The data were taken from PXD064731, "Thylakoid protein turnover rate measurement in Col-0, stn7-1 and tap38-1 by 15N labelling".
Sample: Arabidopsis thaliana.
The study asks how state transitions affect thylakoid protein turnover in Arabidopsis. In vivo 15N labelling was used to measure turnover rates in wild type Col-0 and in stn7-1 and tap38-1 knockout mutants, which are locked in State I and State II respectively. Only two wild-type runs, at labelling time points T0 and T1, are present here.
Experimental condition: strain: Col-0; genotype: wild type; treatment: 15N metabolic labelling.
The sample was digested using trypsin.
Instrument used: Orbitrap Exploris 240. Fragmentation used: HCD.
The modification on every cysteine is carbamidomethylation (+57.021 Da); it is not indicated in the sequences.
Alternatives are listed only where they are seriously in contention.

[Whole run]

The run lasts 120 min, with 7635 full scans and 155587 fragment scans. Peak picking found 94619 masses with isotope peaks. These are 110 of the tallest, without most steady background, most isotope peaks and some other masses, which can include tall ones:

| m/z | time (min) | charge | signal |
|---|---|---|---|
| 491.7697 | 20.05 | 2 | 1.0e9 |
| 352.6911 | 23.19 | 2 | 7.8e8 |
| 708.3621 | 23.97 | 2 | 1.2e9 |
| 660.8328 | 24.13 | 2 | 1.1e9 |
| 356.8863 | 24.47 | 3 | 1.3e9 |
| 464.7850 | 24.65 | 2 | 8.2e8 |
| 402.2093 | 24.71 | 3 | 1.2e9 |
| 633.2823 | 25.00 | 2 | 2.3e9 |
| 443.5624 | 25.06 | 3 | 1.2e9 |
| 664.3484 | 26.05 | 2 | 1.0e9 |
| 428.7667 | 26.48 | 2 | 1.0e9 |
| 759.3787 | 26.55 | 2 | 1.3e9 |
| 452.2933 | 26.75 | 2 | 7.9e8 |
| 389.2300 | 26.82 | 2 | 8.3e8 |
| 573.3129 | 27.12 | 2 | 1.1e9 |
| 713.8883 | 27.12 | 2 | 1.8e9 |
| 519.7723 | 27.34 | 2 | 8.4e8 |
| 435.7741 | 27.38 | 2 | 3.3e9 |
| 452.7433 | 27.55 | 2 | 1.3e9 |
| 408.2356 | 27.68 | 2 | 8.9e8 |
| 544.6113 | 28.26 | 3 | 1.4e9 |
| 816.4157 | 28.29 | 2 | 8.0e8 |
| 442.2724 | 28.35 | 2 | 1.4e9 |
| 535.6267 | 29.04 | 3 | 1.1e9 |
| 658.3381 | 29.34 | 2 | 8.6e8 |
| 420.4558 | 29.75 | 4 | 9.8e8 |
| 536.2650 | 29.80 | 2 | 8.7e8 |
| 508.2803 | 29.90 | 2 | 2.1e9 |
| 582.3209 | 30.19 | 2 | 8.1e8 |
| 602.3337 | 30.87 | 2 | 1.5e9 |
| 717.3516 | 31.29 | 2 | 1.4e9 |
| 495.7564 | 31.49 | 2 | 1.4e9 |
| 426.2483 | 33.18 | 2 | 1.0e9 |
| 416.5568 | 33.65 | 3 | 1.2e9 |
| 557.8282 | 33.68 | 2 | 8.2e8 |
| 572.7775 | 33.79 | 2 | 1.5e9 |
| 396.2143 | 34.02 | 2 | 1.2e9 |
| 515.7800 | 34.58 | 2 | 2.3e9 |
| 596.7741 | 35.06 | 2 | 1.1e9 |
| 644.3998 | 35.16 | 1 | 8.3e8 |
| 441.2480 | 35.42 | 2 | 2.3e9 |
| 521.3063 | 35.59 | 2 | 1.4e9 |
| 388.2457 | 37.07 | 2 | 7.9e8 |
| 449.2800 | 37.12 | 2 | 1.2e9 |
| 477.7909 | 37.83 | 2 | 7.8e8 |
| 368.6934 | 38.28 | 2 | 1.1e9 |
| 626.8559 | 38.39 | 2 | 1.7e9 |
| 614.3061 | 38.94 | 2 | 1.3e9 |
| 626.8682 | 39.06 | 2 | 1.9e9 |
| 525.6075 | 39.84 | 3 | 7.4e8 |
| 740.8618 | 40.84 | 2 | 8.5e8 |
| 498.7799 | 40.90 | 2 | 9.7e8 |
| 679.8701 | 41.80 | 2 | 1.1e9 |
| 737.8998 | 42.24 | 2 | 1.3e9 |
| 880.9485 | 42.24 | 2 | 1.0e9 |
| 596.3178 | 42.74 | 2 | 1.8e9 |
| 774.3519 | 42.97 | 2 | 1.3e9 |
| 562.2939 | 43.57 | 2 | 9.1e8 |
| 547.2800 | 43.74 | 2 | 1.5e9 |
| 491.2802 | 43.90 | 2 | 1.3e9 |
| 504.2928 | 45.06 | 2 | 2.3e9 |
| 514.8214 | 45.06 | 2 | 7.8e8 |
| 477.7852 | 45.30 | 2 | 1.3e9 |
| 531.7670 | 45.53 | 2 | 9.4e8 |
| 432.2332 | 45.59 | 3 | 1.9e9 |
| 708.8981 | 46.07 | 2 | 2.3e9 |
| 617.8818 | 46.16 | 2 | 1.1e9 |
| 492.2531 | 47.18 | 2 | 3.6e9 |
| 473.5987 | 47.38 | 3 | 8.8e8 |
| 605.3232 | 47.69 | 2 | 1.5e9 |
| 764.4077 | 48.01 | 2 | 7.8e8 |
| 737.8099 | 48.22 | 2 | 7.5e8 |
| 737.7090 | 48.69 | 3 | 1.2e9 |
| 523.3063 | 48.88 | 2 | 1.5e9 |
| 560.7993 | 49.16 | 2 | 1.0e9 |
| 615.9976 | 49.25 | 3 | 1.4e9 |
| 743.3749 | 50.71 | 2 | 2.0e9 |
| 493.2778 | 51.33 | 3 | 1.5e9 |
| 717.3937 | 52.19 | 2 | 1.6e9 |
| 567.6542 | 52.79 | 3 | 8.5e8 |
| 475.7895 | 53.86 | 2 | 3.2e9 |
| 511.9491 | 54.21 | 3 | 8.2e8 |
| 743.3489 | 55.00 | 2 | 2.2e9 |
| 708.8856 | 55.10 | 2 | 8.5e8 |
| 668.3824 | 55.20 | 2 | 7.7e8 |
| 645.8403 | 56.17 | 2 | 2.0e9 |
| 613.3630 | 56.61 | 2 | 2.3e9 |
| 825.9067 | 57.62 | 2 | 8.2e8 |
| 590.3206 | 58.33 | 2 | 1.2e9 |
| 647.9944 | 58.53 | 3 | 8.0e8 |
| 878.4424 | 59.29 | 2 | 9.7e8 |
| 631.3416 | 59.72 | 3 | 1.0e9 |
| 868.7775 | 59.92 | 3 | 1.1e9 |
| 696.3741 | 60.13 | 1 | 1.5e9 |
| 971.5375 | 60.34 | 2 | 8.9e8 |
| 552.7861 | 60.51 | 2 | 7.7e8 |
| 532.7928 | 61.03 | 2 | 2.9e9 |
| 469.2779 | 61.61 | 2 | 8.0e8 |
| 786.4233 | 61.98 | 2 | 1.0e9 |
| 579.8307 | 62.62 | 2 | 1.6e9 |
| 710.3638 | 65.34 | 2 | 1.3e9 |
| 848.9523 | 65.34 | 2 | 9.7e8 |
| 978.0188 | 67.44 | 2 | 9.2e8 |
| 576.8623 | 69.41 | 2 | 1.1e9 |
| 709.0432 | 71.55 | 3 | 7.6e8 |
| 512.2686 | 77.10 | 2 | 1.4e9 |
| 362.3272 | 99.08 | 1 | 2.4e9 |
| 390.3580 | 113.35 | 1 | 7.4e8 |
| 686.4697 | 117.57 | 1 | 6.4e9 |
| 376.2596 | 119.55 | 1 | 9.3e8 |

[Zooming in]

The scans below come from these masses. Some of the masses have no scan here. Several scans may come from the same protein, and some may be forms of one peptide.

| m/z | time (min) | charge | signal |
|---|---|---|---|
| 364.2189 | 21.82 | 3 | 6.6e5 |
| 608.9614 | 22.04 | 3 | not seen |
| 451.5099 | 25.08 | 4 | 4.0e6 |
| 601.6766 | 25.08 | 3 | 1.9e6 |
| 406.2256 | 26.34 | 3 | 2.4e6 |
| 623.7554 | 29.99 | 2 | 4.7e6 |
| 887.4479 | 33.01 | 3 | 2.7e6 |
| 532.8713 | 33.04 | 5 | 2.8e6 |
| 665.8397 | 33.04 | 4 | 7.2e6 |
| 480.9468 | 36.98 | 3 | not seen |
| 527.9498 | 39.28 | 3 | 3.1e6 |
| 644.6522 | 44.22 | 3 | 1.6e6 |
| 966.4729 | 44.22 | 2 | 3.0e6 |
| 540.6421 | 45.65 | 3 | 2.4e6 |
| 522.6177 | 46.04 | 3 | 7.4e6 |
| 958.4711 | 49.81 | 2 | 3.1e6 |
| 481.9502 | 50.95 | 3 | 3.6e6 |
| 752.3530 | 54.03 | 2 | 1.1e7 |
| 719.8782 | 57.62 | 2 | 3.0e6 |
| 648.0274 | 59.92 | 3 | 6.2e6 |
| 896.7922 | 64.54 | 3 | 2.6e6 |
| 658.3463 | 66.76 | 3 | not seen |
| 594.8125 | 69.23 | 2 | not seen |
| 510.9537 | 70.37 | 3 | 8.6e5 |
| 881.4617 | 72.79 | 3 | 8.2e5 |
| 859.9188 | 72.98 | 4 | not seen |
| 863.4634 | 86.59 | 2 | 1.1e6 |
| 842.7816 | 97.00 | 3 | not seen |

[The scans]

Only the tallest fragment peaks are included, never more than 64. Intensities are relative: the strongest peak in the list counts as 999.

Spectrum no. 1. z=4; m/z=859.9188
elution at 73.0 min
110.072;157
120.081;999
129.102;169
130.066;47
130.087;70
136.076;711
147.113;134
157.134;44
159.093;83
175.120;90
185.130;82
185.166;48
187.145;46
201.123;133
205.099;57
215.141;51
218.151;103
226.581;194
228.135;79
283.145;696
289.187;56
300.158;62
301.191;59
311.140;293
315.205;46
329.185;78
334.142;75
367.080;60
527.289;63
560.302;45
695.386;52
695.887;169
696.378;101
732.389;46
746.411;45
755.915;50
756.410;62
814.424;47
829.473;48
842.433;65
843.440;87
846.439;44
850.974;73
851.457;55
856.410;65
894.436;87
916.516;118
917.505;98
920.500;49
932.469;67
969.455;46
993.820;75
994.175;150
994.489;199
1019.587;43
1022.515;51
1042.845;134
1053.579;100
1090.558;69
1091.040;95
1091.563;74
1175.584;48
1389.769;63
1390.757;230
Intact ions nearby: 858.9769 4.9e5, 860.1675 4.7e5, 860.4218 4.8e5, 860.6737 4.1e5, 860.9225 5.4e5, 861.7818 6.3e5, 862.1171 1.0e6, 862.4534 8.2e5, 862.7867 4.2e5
First choice: FYFGELLEEEHGCTVDICALHSGLAEVAAAK (prob. 90%)
Protein: Protein TIC 100 (TIC100, Q8LPR8)
Fragment annotation:
imm(H) 110.072
imm(F) 120.081
y1-H2O 129.102
y1-NH3 130.087
imm(Y) 136.076
y1 147.113
int(AL-CO) 157.134
int(AL) 185.130
y2-NH3 201.123
int(FG) 205.099
y2 218.151
a2 283.145
y3 289.187
int(GEL) 300.158
b2 311.140
int(SGLA) 329.185
int(FGE) 334.142
y11++ 527.289
y15++ 755.915
y15++ isotope 756.410
y9 829.473
y24+++ 856.410
y10 916.516
y28+++ 993.820
y29+++ 1042.845
y11 1053.579
y21++ 1090.558

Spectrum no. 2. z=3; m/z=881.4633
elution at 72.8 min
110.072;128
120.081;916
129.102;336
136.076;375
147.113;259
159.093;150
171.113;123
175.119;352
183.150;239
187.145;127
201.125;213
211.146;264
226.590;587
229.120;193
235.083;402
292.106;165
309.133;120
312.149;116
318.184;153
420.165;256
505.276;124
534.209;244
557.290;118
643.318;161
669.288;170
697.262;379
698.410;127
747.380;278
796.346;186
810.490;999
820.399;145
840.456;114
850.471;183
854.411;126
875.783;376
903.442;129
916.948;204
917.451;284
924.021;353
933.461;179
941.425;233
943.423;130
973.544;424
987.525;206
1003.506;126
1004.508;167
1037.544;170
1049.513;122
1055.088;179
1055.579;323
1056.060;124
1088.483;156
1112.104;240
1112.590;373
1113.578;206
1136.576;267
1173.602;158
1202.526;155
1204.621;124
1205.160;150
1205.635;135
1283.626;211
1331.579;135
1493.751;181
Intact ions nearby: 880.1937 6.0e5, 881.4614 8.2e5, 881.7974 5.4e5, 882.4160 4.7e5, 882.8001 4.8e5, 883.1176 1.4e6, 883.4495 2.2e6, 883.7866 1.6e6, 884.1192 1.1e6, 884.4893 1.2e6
First choice: HN(-17.03)GQNYVFALLTGYRDPPAGISIR (prob. 40%)
Protein: Cytochrome c1 2, heme protein, mitochondrial (CYC1-2, Q9FKS5), if the peptide is right
Fragment annotation:
imm(H) 110.072
imm(F) 120.081
imm(Y) 136.076
int(GI) 171.113
y1 175.119
int(IS) 201.125
b2 235.083
b3 292.106
int(VFA) 318.184
b4 420.165
b5 534.209
b6 697.262
b7 796.346
y8 810.490
y16++ 850.471
precursor-NH3+++ 875.783
b16++ 916.948
b16++ isotope 917.451
y17++ 924.021
b8 943.423
y18++ 973.544
b19++ 1049.513
y19++ 1055.088
y20++ 1112.104
y22++ 1204.621

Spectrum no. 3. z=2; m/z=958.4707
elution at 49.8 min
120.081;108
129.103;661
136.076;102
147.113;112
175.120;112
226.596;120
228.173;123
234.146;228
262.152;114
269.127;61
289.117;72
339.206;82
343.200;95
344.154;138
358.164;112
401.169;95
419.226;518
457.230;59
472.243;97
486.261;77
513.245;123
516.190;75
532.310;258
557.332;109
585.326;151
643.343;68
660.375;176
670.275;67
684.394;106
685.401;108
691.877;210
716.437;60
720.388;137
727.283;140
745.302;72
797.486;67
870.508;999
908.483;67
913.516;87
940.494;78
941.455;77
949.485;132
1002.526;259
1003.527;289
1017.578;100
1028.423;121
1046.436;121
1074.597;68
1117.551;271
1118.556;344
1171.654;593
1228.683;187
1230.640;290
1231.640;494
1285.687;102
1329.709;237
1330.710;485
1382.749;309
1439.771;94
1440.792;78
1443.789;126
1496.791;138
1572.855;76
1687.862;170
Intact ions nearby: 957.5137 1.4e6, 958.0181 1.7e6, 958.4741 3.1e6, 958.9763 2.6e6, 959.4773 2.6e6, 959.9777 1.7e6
First choice: SSGGMGGPGGPGFPLQIGQSK (prob. 99%)
Protein: ATP-dependent zinc metalloprotease FTSH 8, chloroplastic (FTSH8, Q8W585)
Fragment annotation:
imm(F) 120.081
y1-H2O 129.103
y1 147.113
y2 234.146
int(GGPG) 269.127
b4 289.117
int(PLQ) 339.206
y4 419.226
int(PGGPGF) 513.245
b7-H2O 516.190
y5 532.310
y6 660.375
y14++ 691.877
y15++ 720.388
b10-H2O 727.283
b10 745.302
y8 870.508
y9 1017.578
b13-H2O 1028.423
b13 1046.436
y10 1074.597
y11 1171.654
y12 1228.683
y13 1285.687
y14 1382.749
y15 1439.771
y16 1496.791

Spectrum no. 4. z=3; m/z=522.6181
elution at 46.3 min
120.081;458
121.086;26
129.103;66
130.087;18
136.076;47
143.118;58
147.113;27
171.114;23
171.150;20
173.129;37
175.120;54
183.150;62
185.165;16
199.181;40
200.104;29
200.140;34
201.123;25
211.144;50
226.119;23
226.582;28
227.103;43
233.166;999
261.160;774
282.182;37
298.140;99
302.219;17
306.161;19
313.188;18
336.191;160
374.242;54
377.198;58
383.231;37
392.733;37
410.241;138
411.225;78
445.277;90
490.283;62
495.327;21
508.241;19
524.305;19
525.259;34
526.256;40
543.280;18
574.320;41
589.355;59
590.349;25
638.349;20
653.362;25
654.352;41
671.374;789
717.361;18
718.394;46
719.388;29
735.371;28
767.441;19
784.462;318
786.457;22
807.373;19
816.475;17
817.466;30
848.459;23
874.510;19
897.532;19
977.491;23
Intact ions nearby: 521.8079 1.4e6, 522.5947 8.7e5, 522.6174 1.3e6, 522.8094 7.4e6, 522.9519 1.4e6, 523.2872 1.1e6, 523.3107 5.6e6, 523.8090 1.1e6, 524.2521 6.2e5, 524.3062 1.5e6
First choice: KFESGVSLEVIAMR (prob. 99%)
Protein: ATP-dependent zinc metalloprotease FTSH 8, chloroplastic (FTSH8, Q8W585)
Fragment annotation:
imm(F) 120.081
imm(F) isotope 121.086
y1 175.120
y2 306.161
y3 377.198
y4 490.283
y5 589.355
b7-H2O 717.361
y6 718.394
b7 735.371
b8 848.459
b9 977.491

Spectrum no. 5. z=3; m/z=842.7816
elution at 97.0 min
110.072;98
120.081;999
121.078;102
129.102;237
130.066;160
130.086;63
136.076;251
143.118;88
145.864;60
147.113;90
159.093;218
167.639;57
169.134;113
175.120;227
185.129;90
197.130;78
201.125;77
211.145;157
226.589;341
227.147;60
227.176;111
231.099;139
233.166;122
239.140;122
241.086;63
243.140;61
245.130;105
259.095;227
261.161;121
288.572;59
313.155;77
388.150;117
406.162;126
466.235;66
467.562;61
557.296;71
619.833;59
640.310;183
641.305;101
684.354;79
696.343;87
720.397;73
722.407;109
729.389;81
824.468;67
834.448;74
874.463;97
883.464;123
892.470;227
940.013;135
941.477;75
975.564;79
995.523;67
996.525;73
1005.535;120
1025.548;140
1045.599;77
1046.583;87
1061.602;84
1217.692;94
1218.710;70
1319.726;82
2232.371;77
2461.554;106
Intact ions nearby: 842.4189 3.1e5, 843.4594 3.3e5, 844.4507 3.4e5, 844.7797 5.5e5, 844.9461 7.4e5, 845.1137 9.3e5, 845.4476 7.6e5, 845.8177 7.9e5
First choice: EEFLQLFADLEGKLPVMVMSTK selected as M+1 (prob. 90%)
Protein: hypothetical protein (AT9943_LOCUS5496, A0A7G2E7B3)
Fragment annotation:
imm(F) 120.081
y1-H2O 129.102
y1-NH3 130.086
y1 147.113
y3-H2O++ 159.093
a2 231.099
b2-H2O 241.086
b2 259.095
b3-H2O 388.150
b3 406.162
y4 466.235
y6 696.343
y8-H2O 874.463
y16++ 883.464
y8 892.470
y17++ 940.013
y18-NH3++ 995.523
y9 1005.535
y12 1319.726

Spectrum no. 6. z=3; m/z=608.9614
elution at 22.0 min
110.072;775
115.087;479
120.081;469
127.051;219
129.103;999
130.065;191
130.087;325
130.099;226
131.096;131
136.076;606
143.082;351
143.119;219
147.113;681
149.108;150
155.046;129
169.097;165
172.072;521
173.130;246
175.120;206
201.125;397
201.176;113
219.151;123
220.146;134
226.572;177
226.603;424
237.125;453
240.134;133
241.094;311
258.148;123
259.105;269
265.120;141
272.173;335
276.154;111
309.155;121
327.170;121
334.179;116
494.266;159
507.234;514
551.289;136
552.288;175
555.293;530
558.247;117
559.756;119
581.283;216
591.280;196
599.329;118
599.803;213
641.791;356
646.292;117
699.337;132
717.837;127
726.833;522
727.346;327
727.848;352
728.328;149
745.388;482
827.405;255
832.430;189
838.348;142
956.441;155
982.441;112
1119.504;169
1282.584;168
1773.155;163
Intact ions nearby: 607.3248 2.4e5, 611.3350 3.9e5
First choice: GNSIGIYYEEHEREK selected as M+1 (prob. 99%)
Protein: hypothetical protein (AT9943_LOCUS5496, A0A7G2E7B3)
Fragment annotation:
imm(H) 110.072
y1-H2O 129.103
y1-NH3 130.087
imm(Y) 136.076
y1 147.113
b2-NH3 155.046
b2 172.072
b3-H2O 241.094
y2-H2O 258.148
b3 259.105
y2 276.154
int(GIY) 334.179
y9++ 641.791
y11-H2O++ 717.837
y11++ 726.833
y6 827.405
y7 956.441
y8 1119.504
y9 1282.584

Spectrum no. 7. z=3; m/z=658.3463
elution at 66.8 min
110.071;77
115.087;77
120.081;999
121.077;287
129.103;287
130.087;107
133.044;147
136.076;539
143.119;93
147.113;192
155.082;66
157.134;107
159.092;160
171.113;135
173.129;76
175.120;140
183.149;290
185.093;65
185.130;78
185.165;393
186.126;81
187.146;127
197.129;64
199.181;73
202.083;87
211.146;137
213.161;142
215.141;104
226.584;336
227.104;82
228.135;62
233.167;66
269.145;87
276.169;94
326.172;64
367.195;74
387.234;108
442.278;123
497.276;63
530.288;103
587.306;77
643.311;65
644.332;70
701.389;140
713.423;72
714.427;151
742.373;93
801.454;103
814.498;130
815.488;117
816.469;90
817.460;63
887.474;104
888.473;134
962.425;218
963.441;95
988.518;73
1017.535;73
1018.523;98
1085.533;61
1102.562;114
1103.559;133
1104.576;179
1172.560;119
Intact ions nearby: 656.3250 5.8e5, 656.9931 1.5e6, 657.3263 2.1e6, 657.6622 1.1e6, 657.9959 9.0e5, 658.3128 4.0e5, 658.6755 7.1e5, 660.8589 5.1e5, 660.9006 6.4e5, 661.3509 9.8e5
First choice: PSKVEFLPLGFDEFYGK (prob. 75%)
Protein: Protein TIC 100 (TIC100, Q8LPR8), if the peptide is right
Fragment annotation:
imm(F) 120.081
y1-H2O 129.103
y1-NH3 130.087
imm(Y) 136.076
y1 147.113
b2 185.093
y3 367.195
y5 643.311
b7 801.454
y8 962.425
y10 1172.560

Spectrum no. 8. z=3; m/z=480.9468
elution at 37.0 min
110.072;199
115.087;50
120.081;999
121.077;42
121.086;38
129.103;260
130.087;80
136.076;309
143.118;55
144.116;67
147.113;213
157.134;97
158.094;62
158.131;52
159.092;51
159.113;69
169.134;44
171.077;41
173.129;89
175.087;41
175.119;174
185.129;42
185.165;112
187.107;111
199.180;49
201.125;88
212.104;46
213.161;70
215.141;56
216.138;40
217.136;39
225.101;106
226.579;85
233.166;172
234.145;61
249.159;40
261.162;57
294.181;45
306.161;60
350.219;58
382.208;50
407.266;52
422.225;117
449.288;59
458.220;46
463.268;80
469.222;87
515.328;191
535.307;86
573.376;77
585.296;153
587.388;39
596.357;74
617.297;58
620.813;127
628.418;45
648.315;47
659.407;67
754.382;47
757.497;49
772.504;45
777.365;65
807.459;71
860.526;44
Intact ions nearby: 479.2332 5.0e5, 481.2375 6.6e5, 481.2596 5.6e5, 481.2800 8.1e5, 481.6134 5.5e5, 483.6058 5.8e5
First choice: IVHVFPNVISTSK (prob. 99%)
Protein: Transcription termination factor MTERF8, chloroplastic (MTERF8, Q9FK23)
Fragment annotation:
imm(H) 110.072
imm(F) 120.081
imm(F) isotope 121.086
y1-H2O 129.103
y1-NH3 130.087
y1 147.113
a2 185.165
b2 213.161
y2 234.145
b3 350.219
y4 422.225
b4 449.288
y5 535.307
b5 596.357
b7 807.459

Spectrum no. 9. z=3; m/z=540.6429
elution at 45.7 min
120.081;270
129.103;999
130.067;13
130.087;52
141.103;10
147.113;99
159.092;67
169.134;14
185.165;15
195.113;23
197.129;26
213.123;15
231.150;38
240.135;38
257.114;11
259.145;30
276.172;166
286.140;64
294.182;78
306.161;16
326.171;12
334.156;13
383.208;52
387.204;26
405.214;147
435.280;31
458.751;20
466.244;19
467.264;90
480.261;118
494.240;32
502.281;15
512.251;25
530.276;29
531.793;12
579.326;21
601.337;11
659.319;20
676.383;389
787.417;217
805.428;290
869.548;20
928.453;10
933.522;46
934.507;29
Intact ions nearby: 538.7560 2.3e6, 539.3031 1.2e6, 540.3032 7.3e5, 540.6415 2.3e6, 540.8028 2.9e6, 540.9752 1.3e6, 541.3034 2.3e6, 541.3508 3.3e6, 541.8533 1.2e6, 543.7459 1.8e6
First choice: APLILALSENNLSHK (prob. 60%)
Protein: Transcription termination factor MTERF8, chloroplastic (MTERF8, Q9FK23), if the peptide is right
Fragment annotation:
y1-H2O 129.103
y1-NH3 130.087
a2 141.103
y1 147.113
y4-NH3 467.264
y8 928.453

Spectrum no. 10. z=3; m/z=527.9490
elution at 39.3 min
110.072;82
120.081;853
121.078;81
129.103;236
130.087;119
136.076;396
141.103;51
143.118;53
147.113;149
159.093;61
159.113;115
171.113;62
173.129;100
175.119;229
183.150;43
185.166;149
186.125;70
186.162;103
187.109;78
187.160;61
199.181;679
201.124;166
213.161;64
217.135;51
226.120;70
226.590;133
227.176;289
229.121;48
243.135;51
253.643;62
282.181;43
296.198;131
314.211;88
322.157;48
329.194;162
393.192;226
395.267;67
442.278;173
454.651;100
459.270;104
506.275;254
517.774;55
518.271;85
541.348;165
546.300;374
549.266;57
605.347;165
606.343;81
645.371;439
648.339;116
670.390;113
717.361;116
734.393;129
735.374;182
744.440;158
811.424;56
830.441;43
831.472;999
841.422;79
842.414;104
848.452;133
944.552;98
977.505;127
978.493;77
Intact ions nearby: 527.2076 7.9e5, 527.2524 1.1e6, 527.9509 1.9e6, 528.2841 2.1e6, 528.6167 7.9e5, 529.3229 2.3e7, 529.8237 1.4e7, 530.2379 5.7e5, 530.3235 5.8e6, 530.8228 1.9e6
Against scan 4, the neutral mass is about 15.99 Da heavier. Shared peaks include scan 4's b7, b8, b9 and y1. Moved by the same mass: that scan's y2 to 322.157, y3 to 393.192, y4 to 506.275, y5 to 605.347, y6 to 734.393.
First choice: KFESGVSLEVIAM(+15.99)R (prob. 99%)
Protein: ATP-dependent zinc metalloprotease FTSH 8, chloroplastic (FTSH8, Q8W585)
Fragment annotation:
imm(F) 120.081
y1 175.119
y4++ 253.643
y2 322.157
y3-CH4SO 329.194
y3 393.192
y4-CH4SO 442.278
y4 506.275
y5-CH4SO 541.348
b5 549.266
y5 605.347
b6 648.339
y6-CH4SO 670.390
b7-H2O 717.361
y6 734.393
b7 735.374
b8-H2O 830.441
b8 848.452
b9 977.505

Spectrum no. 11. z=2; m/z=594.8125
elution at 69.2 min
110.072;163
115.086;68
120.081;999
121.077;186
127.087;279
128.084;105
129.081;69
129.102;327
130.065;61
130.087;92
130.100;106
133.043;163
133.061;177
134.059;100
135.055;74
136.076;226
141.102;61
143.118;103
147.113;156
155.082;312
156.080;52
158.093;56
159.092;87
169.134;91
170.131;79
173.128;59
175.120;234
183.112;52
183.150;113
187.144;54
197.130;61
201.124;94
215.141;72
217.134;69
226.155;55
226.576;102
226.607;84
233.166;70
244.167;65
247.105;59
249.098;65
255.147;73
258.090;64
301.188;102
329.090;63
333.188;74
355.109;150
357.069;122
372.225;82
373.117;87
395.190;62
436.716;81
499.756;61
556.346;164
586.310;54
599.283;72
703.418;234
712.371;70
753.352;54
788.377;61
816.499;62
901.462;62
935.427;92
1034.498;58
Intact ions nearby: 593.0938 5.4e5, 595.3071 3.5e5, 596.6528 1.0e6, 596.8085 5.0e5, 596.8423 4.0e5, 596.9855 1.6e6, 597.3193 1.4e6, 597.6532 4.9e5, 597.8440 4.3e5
First choice: (-17.03)-QTCLFALAGPK (prob. 99%)
Protein: Putative transferase At1g60990, chloroplastic (At1g60990, Q681Y3)
Fragment annotation:
imm(F) 120.081
y1-H2O 129.102
y1-NH3 130.087
imm(C(cam)) 133.043
y1 147.113
y2-H2O 226.155
y2 244.167
y3 301.188
b3-H2O 355.109
y4 372.225
b3 373.117
y6 556.346
y7 703.418
y8 816.499

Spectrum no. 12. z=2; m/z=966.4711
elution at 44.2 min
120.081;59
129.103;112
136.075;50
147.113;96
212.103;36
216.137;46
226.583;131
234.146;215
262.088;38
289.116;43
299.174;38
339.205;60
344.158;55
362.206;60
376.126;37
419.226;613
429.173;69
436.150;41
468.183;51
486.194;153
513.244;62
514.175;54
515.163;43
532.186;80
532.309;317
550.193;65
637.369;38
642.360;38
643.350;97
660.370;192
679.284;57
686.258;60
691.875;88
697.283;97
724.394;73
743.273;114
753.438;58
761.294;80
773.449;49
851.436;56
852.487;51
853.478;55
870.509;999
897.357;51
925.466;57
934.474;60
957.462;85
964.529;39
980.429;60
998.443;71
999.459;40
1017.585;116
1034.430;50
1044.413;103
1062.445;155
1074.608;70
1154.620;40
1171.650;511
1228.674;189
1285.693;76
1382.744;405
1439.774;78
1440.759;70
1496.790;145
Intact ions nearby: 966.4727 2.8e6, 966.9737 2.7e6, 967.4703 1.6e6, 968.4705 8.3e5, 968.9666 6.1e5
Against scan 3, the neutral mass is about 16.00 Da heavier. Shared peaks include that scan's y10, y11, y12, y13, y14, y14++, y15 and y16. Moved by the same mass: that scan's b10 to 761.294, b13 to 1062.445.
First choice: SSGGM(+15.99)GGPGGPGFPLQIGQSK (prob. 99%)
Protein: ATP-dependent zinc metalloprotease FTSH 8, chloroplastic (FTSH8, Q8W585)
Fragment annotation:
imm(F) 120.081
y1-H2O 129.103
y1 147.113
int(GGP) 212.103
y2-H2O 216.137
y2 234.146
int(GGM(+15.99)) 262.088
b4 289.116
int(QIG) 299.174
int(PLQ) 339.205
y3 362.206
y4 419.226
b6-CH4SO 429.173
b5 436.150
b7-CH4SO 486.194
int(PGGPGF) 513.244
b7-H2O 532.186
y5 532.309
b7 550.193
int(PLQIGQ) 637.369
y6-H2O 642.360
y13++ 643.350
y6 660.370
b9-H2O 686.258
y14++ 691.875
b10-H2O 743.273
b10 761.294
y7 773.449
y8-H2O 852.487
y8-NH3 853.478
y8 870.509
b12-H2O 897.357
precursor-CH4SO++ 934.474
precursor-H2O++ 957.462
y9 1017.585
b13-H2O 1044.413
b13 1062.445
y10 1074.608
y11-NH3 1154.620
y11 1171.650
y12 1228.674
y13 1285.693
y14 1382.744
y15 1439.774
y16 1496.790

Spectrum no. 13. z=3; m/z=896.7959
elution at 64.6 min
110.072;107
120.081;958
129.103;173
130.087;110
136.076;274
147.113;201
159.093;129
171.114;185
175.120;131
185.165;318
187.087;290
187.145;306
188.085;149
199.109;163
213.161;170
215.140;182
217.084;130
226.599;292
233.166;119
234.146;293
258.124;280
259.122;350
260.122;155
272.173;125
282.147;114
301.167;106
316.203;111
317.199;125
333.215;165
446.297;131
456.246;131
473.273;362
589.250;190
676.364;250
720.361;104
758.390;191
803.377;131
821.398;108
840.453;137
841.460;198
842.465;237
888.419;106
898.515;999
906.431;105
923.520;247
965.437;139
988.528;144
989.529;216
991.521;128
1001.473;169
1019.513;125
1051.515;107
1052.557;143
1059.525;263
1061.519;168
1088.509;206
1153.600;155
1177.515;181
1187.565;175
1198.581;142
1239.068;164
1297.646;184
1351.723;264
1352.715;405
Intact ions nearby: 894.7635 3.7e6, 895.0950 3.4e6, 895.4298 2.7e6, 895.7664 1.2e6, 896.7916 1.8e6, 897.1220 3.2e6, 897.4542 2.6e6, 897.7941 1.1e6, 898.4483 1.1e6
First choice: VLGADVSYGAQFEPTTEGSYAVIVSK (prob. 90%)
Protein: Patellin-1 (PATL1, Q56WK6)
Fragment annotation:
imm(F) 120.081
y1-H2O 129.103
y1-NH3 130.087
imm(Y) 136.076
y1 147.113
a2 185.165
b2 213.161
y4-NH3++ 215.140
y2 234.146
y3 333.215
y4 446.297
b5 456.246
y13++ 676.364
y9 923.520
y10 1052.557
b11 1061.519
y11 1153.600
y13 1351.723
y13 isotope 1352.715
Probably mixed in: NM(+15.99)ITGAAQMDGAILVVSGADGPMPQTK [z=3] - y4 473.273, y7 758.390, b8 803.377, y10 1001.473, y11 1088.509

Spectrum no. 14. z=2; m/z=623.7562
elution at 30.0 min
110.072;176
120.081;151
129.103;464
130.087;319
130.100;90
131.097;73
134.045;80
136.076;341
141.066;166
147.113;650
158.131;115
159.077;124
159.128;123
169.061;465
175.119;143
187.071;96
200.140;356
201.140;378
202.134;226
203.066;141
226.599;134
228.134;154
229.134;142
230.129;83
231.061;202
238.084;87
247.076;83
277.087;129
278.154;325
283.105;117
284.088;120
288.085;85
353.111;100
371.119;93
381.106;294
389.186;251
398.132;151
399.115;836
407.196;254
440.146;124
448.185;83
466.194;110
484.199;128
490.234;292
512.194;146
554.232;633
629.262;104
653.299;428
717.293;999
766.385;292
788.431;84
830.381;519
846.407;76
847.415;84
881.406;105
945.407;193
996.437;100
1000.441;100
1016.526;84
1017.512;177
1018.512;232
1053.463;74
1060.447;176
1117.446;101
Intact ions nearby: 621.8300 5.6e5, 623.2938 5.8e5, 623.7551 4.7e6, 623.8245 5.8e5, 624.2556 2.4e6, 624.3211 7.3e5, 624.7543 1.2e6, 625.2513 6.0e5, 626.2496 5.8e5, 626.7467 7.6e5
First choice: MDYDTDVMEK (prob. 25%)
Protein: hypothetical protein (AT9943_LOCUS5496, A0A7G2E7B3), if the peptide is right
Fragment annotation:
y1-H2O 129.103
y1-NH3 130.087
imm(Y) 136.076
y1 147.113
b2 247.076
y3-H2O 389.186
y3 407.196
y8 1000.441

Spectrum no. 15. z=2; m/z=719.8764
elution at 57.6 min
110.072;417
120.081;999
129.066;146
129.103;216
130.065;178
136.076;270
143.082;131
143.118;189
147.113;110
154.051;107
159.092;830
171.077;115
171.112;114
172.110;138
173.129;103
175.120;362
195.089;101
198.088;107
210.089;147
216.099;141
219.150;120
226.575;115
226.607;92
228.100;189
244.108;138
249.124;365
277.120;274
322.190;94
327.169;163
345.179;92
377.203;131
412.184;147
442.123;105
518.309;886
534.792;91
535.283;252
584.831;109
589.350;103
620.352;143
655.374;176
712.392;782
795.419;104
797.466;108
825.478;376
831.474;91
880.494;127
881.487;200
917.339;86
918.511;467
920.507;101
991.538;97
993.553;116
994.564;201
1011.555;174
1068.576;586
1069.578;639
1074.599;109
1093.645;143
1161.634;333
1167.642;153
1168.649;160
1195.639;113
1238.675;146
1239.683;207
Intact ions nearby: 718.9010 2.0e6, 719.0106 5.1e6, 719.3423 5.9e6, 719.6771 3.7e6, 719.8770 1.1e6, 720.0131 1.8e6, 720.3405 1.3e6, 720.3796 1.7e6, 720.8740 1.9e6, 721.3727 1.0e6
First choice: FESGVSLEVIAMR selected as M+1 (prob. 99%)
Protein: ATP-dependent zinc metalloprotease FTSH 8, chloroplastic (FTSH8, Q8W585)
Fragment annotation:
imm(F) 120.081
y1 175.120
a2 249.124
b2 277.120
y3 377.203
y5 589.350
y7 831.474
y8 918.511
y10 1074.599
y11 1161.634

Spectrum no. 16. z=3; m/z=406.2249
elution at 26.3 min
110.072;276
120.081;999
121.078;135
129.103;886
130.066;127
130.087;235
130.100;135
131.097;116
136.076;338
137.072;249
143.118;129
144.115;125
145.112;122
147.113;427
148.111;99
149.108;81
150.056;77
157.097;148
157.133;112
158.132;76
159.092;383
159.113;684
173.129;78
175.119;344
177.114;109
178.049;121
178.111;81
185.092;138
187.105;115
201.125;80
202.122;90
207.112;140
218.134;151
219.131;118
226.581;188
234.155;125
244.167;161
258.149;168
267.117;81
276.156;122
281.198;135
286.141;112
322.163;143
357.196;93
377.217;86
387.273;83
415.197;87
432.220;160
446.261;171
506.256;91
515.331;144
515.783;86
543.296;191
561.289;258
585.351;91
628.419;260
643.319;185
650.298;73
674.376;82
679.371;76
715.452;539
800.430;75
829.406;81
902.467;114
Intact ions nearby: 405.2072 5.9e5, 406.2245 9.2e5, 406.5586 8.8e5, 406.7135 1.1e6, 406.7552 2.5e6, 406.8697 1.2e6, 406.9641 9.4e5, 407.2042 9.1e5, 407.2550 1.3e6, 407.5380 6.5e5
First choice: SVKPMLDGLEK (prob. 99%)
Protein: Protein TIC 100 (TIC100, Q8LPR8)
Fragment annotation:
y1-H2O 129.103
y2-NH3++ 130.066
y1-NH3 130.087
y1 147.113
a2 159.113
b2 187.105
y2-H2O 258.149
y2 276.156
int(LDG) 286.141
int(KPM) 357.196
y10+++ 377.217
y4 446.261
y9++ 515.783
b5 543.296
y5 561.289
y6 674.376
y8 902.467

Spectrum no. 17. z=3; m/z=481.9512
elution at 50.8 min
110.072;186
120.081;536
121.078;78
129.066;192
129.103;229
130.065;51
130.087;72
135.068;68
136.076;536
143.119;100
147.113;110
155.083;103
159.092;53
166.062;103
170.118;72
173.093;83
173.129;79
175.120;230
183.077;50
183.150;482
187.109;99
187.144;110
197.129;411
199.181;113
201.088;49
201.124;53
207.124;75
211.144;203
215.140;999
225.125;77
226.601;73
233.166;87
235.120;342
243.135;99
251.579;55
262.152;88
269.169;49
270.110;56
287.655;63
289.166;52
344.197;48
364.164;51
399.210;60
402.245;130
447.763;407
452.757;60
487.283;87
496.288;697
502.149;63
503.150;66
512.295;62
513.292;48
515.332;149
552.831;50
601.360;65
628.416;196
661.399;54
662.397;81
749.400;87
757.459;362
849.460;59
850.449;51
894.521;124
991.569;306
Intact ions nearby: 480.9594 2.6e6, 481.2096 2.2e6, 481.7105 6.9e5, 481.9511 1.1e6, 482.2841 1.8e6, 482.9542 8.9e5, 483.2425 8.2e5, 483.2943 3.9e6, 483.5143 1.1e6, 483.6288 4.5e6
First choice: EIPLPHELILNR (prob. 75%)
Fragment annotation:
imm(H) 110.072
y1 175.120
int(IP-CO) 183.150
int(PH-CO) 207.124
int(IP) 211.144
a2 215.140
b2-H2O 225.125
int(PH) 235.120
b2 243.135
y2 289.166
b6++ 344.197
int(PHE) 364.164
y3 402.245
y7++ 447.763
y8-H2O++ 487.283
y8++ 496.288
y4 515.332
y9++ 552.831
y10++ 601.360
y5 628.416
y6 757.459
y7 894.521
y8 991.569

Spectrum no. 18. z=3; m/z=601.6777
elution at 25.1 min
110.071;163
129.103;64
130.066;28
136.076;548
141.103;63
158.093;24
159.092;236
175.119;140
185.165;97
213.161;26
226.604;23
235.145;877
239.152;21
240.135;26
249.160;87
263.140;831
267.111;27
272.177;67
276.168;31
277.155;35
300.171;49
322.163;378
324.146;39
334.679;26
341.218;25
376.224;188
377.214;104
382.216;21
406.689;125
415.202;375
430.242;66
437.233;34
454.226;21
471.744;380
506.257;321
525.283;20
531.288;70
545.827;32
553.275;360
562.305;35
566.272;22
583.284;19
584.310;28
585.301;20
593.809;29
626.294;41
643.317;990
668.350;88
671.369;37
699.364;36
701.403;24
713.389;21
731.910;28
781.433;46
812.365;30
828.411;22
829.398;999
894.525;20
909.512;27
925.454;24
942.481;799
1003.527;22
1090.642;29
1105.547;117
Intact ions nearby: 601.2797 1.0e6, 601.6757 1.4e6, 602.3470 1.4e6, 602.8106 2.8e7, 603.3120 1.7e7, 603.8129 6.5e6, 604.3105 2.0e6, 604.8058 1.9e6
First choice: LVQKEDPVILHTPTGR (prob. 90%)
Protein: Protein TIC 100 (TIC100, Q8LPR8)
Fragment annotation:
imm(H) 110.071
y1-NH3 158.093
y1 175.119
a2 185.165
b2 213.161
y6++ 334.679
b3 341.218
y7-H2O++ 382.216
y4 430.242
y5 531.288
y10++ 545.827
y6 668.350
b6 713.389
y13++ 731.910
y7 781.433
y8 894.525
b8 909.512
y10 1090.642

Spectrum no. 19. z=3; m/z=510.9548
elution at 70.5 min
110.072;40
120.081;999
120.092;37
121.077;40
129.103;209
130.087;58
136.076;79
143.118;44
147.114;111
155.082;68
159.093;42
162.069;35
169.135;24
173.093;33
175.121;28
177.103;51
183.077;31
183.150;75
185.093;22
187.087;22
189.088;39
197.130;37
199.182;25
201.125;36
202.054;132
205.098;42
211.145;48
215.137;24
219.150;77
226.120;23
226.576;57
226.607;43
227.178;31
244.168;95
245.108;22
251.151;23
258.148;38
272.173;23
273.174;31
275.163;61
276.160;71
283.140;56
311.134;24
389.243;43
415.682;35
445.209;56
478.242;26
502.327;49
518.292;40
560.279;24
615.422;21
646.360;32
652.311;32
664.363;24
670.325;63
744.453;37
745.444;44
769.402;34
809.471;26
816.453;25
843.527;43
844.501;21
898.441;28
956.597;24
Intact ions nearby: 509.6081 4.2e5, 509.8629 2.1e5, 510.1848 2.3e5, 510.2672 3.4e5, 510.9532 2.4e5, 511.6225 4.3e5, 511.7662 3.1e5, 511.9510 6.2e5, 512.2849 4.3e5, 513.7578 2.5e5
First choice: EAMDKIVEILLEK (prob. 99%)
Protein: ATP-dependent zinc metalloprotease FTSH 8, chloroplastic (FTSH8, Q8W585)
Fragment annotation:
y1-H2O 129.103
y1-NH3 130.087
y1 147.114
a2 173.093
b2-H2O 183.077
y2-H2O 258.148
y2 276.160
y3 389.243
y4 502.327
y5 615.422
b6-H2O 670.325
y6 744.453
b7-H2O 769.402
y7 843.527
b8-H2O 898.441
y8 956.597

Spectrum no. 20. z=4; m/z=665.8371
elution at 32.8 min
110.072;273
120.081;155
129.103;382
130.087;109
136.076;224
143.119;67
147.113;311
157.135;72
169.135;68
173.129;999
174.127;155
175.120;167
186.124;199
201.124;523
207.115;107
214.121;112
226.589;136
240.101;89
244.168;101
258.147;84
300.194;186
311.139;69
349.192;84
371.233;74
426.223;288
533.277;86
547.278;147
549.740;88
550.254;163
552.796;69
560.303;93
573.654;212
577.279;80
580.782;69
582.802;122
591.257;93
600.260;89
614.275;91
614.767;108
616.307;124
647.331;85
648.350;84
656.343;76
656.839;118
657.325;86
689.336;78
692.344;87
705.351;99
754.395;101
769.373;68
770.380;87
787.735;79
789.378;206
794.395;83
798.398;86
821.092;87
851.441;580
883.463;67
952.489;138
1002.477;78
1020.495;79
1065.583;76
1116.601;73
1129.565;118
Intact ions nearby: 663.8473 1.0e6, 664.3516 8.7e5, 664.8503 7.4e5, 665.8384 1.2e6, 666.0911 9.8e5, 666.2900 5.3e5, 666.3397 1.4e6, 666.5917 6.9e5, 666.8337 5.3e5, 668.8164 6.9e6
First choice: SLVAYHEVGHAICGTLTPGHDAVQK (prob. 99%)
Protein: ATP-dependent zinc metalloprotease FTSH 8, chloroplastic (FTSH8, Q8W585)
Fragment annotation:
imm(H) 110.072
y1-H2O 129.103
y1-NH3 130.087
imm(Y) 136.076
y1 147.113
a2 173.129
b2 201.124
y2-NH3 258.147
b3 300.194
y6++ 349.192
b4 371.233
y8++ 426.223
b10++ 547.278
y5 560.303
int(PGHDAV) 577.279
b11++ 582.802
y13++ 692.344
y7 754.395
y22+++ 787.735
b15-H2O++ 789.378
b15++ 798.398
y8 851.441
y9 952.489
y10 1065.583

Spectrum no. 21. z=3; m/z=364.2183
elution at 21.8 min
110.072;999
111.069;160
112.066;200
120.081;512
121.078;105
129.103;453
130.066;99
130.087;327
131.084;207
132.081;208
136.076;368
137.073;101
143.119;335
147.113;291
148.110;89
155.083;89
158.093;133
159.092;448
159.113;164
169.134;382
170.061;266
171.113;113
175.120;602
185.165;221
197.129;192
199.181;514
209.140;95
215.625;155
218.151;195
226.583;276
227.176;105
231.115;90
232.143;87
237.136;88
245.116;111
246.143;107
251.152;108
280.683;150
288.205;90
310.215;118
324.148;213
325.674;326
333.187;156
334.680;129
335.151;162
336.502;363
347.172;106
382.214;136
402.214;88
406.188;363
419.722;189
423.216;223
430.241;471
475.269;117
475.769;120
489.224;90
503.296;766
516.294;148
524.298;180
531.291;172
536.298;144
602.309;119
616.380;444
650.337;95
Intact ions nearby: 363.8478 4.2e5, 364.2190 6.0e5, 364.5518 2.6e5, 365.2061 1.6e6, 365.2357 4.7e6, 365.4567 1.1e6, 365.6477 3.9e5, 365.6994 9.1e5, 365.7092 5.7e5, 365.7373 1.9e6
Compared with scan 18, the neutral mass is about 712.38 Da lighter. Shared peaks include scan 18's y1, y4, y5 and y6++. Shifted by that mass: that scan's b8 to 197.129 (b2 here).
First choice: PVILHTPTGR (prob. 99%)
Protein: Protein TIC 100 (TIC100, Q8LPR8)
Fragment annotation:
imm(H) 110.072
y1-NH3 158.093
a2 169.134
y1 175.120
b2 197.129
y4++ 215.625
y2 232.143
b5++ 280.683
b3 310.215
y6-H2O++ 325.674
y3 333.187
y6++ 334.680
y7-H2O++ 382.214
y4 430.241
y5 531.291
y6-H2O 650.337

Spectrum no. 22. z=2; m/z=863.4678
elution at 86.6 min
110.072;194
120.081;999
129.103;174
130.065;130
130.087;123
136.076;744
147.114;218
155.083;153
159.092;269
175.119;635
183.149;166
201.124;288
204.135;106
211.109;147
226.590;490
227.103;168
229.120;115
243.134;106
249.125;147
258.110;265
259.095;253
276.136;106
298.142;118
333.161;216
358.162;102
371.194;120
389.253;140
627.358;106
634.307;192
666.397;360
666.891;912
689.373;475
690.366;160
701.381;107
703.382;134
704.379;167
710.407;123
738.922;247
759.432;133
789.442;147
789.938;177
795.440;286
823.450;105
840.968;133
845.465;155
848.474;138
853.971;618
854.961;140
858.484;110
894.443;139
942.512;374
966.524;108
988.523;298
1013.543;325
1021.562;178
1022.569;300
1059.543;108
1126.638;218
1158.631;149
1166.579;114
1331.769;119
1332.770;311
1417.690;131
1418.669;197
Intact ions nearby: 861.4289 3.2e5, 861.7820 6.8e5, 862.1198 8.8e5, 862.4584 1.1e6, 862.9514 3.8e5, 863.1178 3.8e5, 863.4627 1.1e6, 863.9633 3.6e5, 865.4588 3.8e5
First choice: EVEELLAFPAFLGYK (prob. 99%)
Protein: Transcription termination factor MTERF8, chloroplastic (MTERF8, Q9FK23)
Fragment annotation:
imm(F) 120.081
y1-H2O 129.103
y1-NH3 130.087
imm(Y) 136.076
y1 147.114
a2 201.124
b2-H2O 211.109
b2 229.120
b3 358.162
y5 627.358
y14-H2O++ 789.938
y7 795.440
precursor-NH3++ 854.961
y8 942.512
y9 1013.543
y10 1126.638

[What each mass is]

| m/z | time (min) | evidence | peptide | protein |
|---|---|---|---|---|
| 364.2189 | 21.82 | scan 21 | PVILHTPTGR | TIC100 |
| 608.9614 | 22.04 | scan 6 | GNSIGIYYEEHEREK selected as M+1 | hypothetical protein (A0A7G2E7B3) |
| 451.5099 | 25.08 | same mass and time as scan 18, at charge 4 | LVQKEDPVILHTPTGR | TIC100 |
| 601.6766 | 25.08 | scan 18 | LVQKEDPVILHTPTGR | TIC100 |
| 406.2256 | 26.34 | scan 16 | SVKPMLDGLEK | TIC100 |
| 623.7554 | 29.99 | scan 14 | MDYDTDVMEK (only a guess) | hypothetical protein (A0A7G2E7B3), if the peptide is right |
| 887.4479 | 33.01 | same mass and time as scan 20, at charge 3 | SLVAYHEVGHAICGTLTPGHDAVQK | FTSH8 |
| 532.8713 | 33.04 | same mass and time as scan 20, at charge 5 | SLVAYHEVGHAICGTLTPGHDAVQK | FTSH8 |
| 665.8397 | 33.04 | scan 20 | SLVAYHEVGHAICGTLTPGHDAVQK | FTSH8 |
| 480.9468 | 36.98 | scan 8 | IVHVFPNVISTSK | MTERF8 |
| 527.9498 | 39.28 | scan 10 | KFESGVSLEVIAM(+15.99)R | FTSH8 |
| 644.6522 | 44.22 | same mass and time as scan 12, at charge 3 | SSGGM(+15.99)GGPGGPGFPLQIGQSK | FTSH8 |
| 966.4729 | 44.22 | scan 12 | SSGGM(+15.99)GGPGGPGFPLQIGQSK | FTSH8 |
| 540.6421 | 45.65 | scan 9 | APLILALSENNLSHK (uncertain) | MTERF8, if the peptide is right |
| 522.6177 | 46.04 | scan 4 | KFESGVSLEVIAMR | FTSH8 |
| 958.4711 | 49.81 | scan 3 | SSGGMGGPGGPGFPLQIGQSK | FTSH8 |
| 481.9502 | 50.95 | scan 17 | EIPLPHELILNR (uncertain) | - |
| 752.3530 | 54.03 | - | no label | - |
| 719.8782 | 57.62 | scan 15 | FESGVSLEVIAMR selected as M+1 | FTSH8 |
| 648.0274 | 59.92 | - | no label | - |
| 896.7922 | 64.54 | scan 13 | VLGADVSYGAQFEPTTEGSYAVIVSK | PATL1 |
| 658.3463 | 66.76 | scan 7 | PSKVEFLPLGFDEFYGK (uncertain) | TIC100, if the peptide is right |
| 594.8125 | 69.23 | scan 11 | (-17.03)-QTCLFALAGPK | At1g60990 |
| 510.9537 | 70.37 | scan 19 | EAMDKIVEILLEK | FTSH8 |
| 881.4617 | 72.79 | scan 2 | HN(-17.03)GQNYVFALLTGYRDPPAGISIR (only a guess) | CYC1-2, if the peptide is right |
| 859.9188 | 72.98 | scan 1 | FYFGELLEEEHGCTVDICALHSGLAEVAAAK | TIC100 |
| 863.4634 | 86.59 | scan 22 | EVEELLAFPAFLGYK | MTERF8 |
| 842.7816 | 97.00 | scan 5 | EEFLQLFADLEGKLPVMVMSTK selected as M+1 | hypothetical protein (A0A7G2E7B3) |

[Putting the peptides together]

- Scans 1, 16, 18 and 21: 4 peptides of Protein TIC 100 (TIC100, Q8LPR8). These scans cover residues 363-393, 504-519 and 583-593 of its 871 residues. Scan 7 may belong here too.
- Scans 3, 4, 10, 12, 15, 19 and 20: 5 peptides of ATP-dependent zinc metalloprotease FTSH 8, chloroplastic (FTSH8, Q8W585). These scans cover residues 186-206, 407-420, 476-500 and 635-647 of its 685 residues.
- Scans 5 and 6: 2 peptides of hypothetical protein (AT9943_LOCUS5496, A0A7G2E7B3). These scans cover residues 739-753 and 968-989 of its 1043 residues. Scan 14 may belong here too.
- Scans 8 and 22: 2 peptides of Transcription termination factor MTERF8, chloroplastic (MTERF8, Q9FK23). These scans cover residues 307-319 and 441-455 of its 500 residues. Scan 9 may belong here too.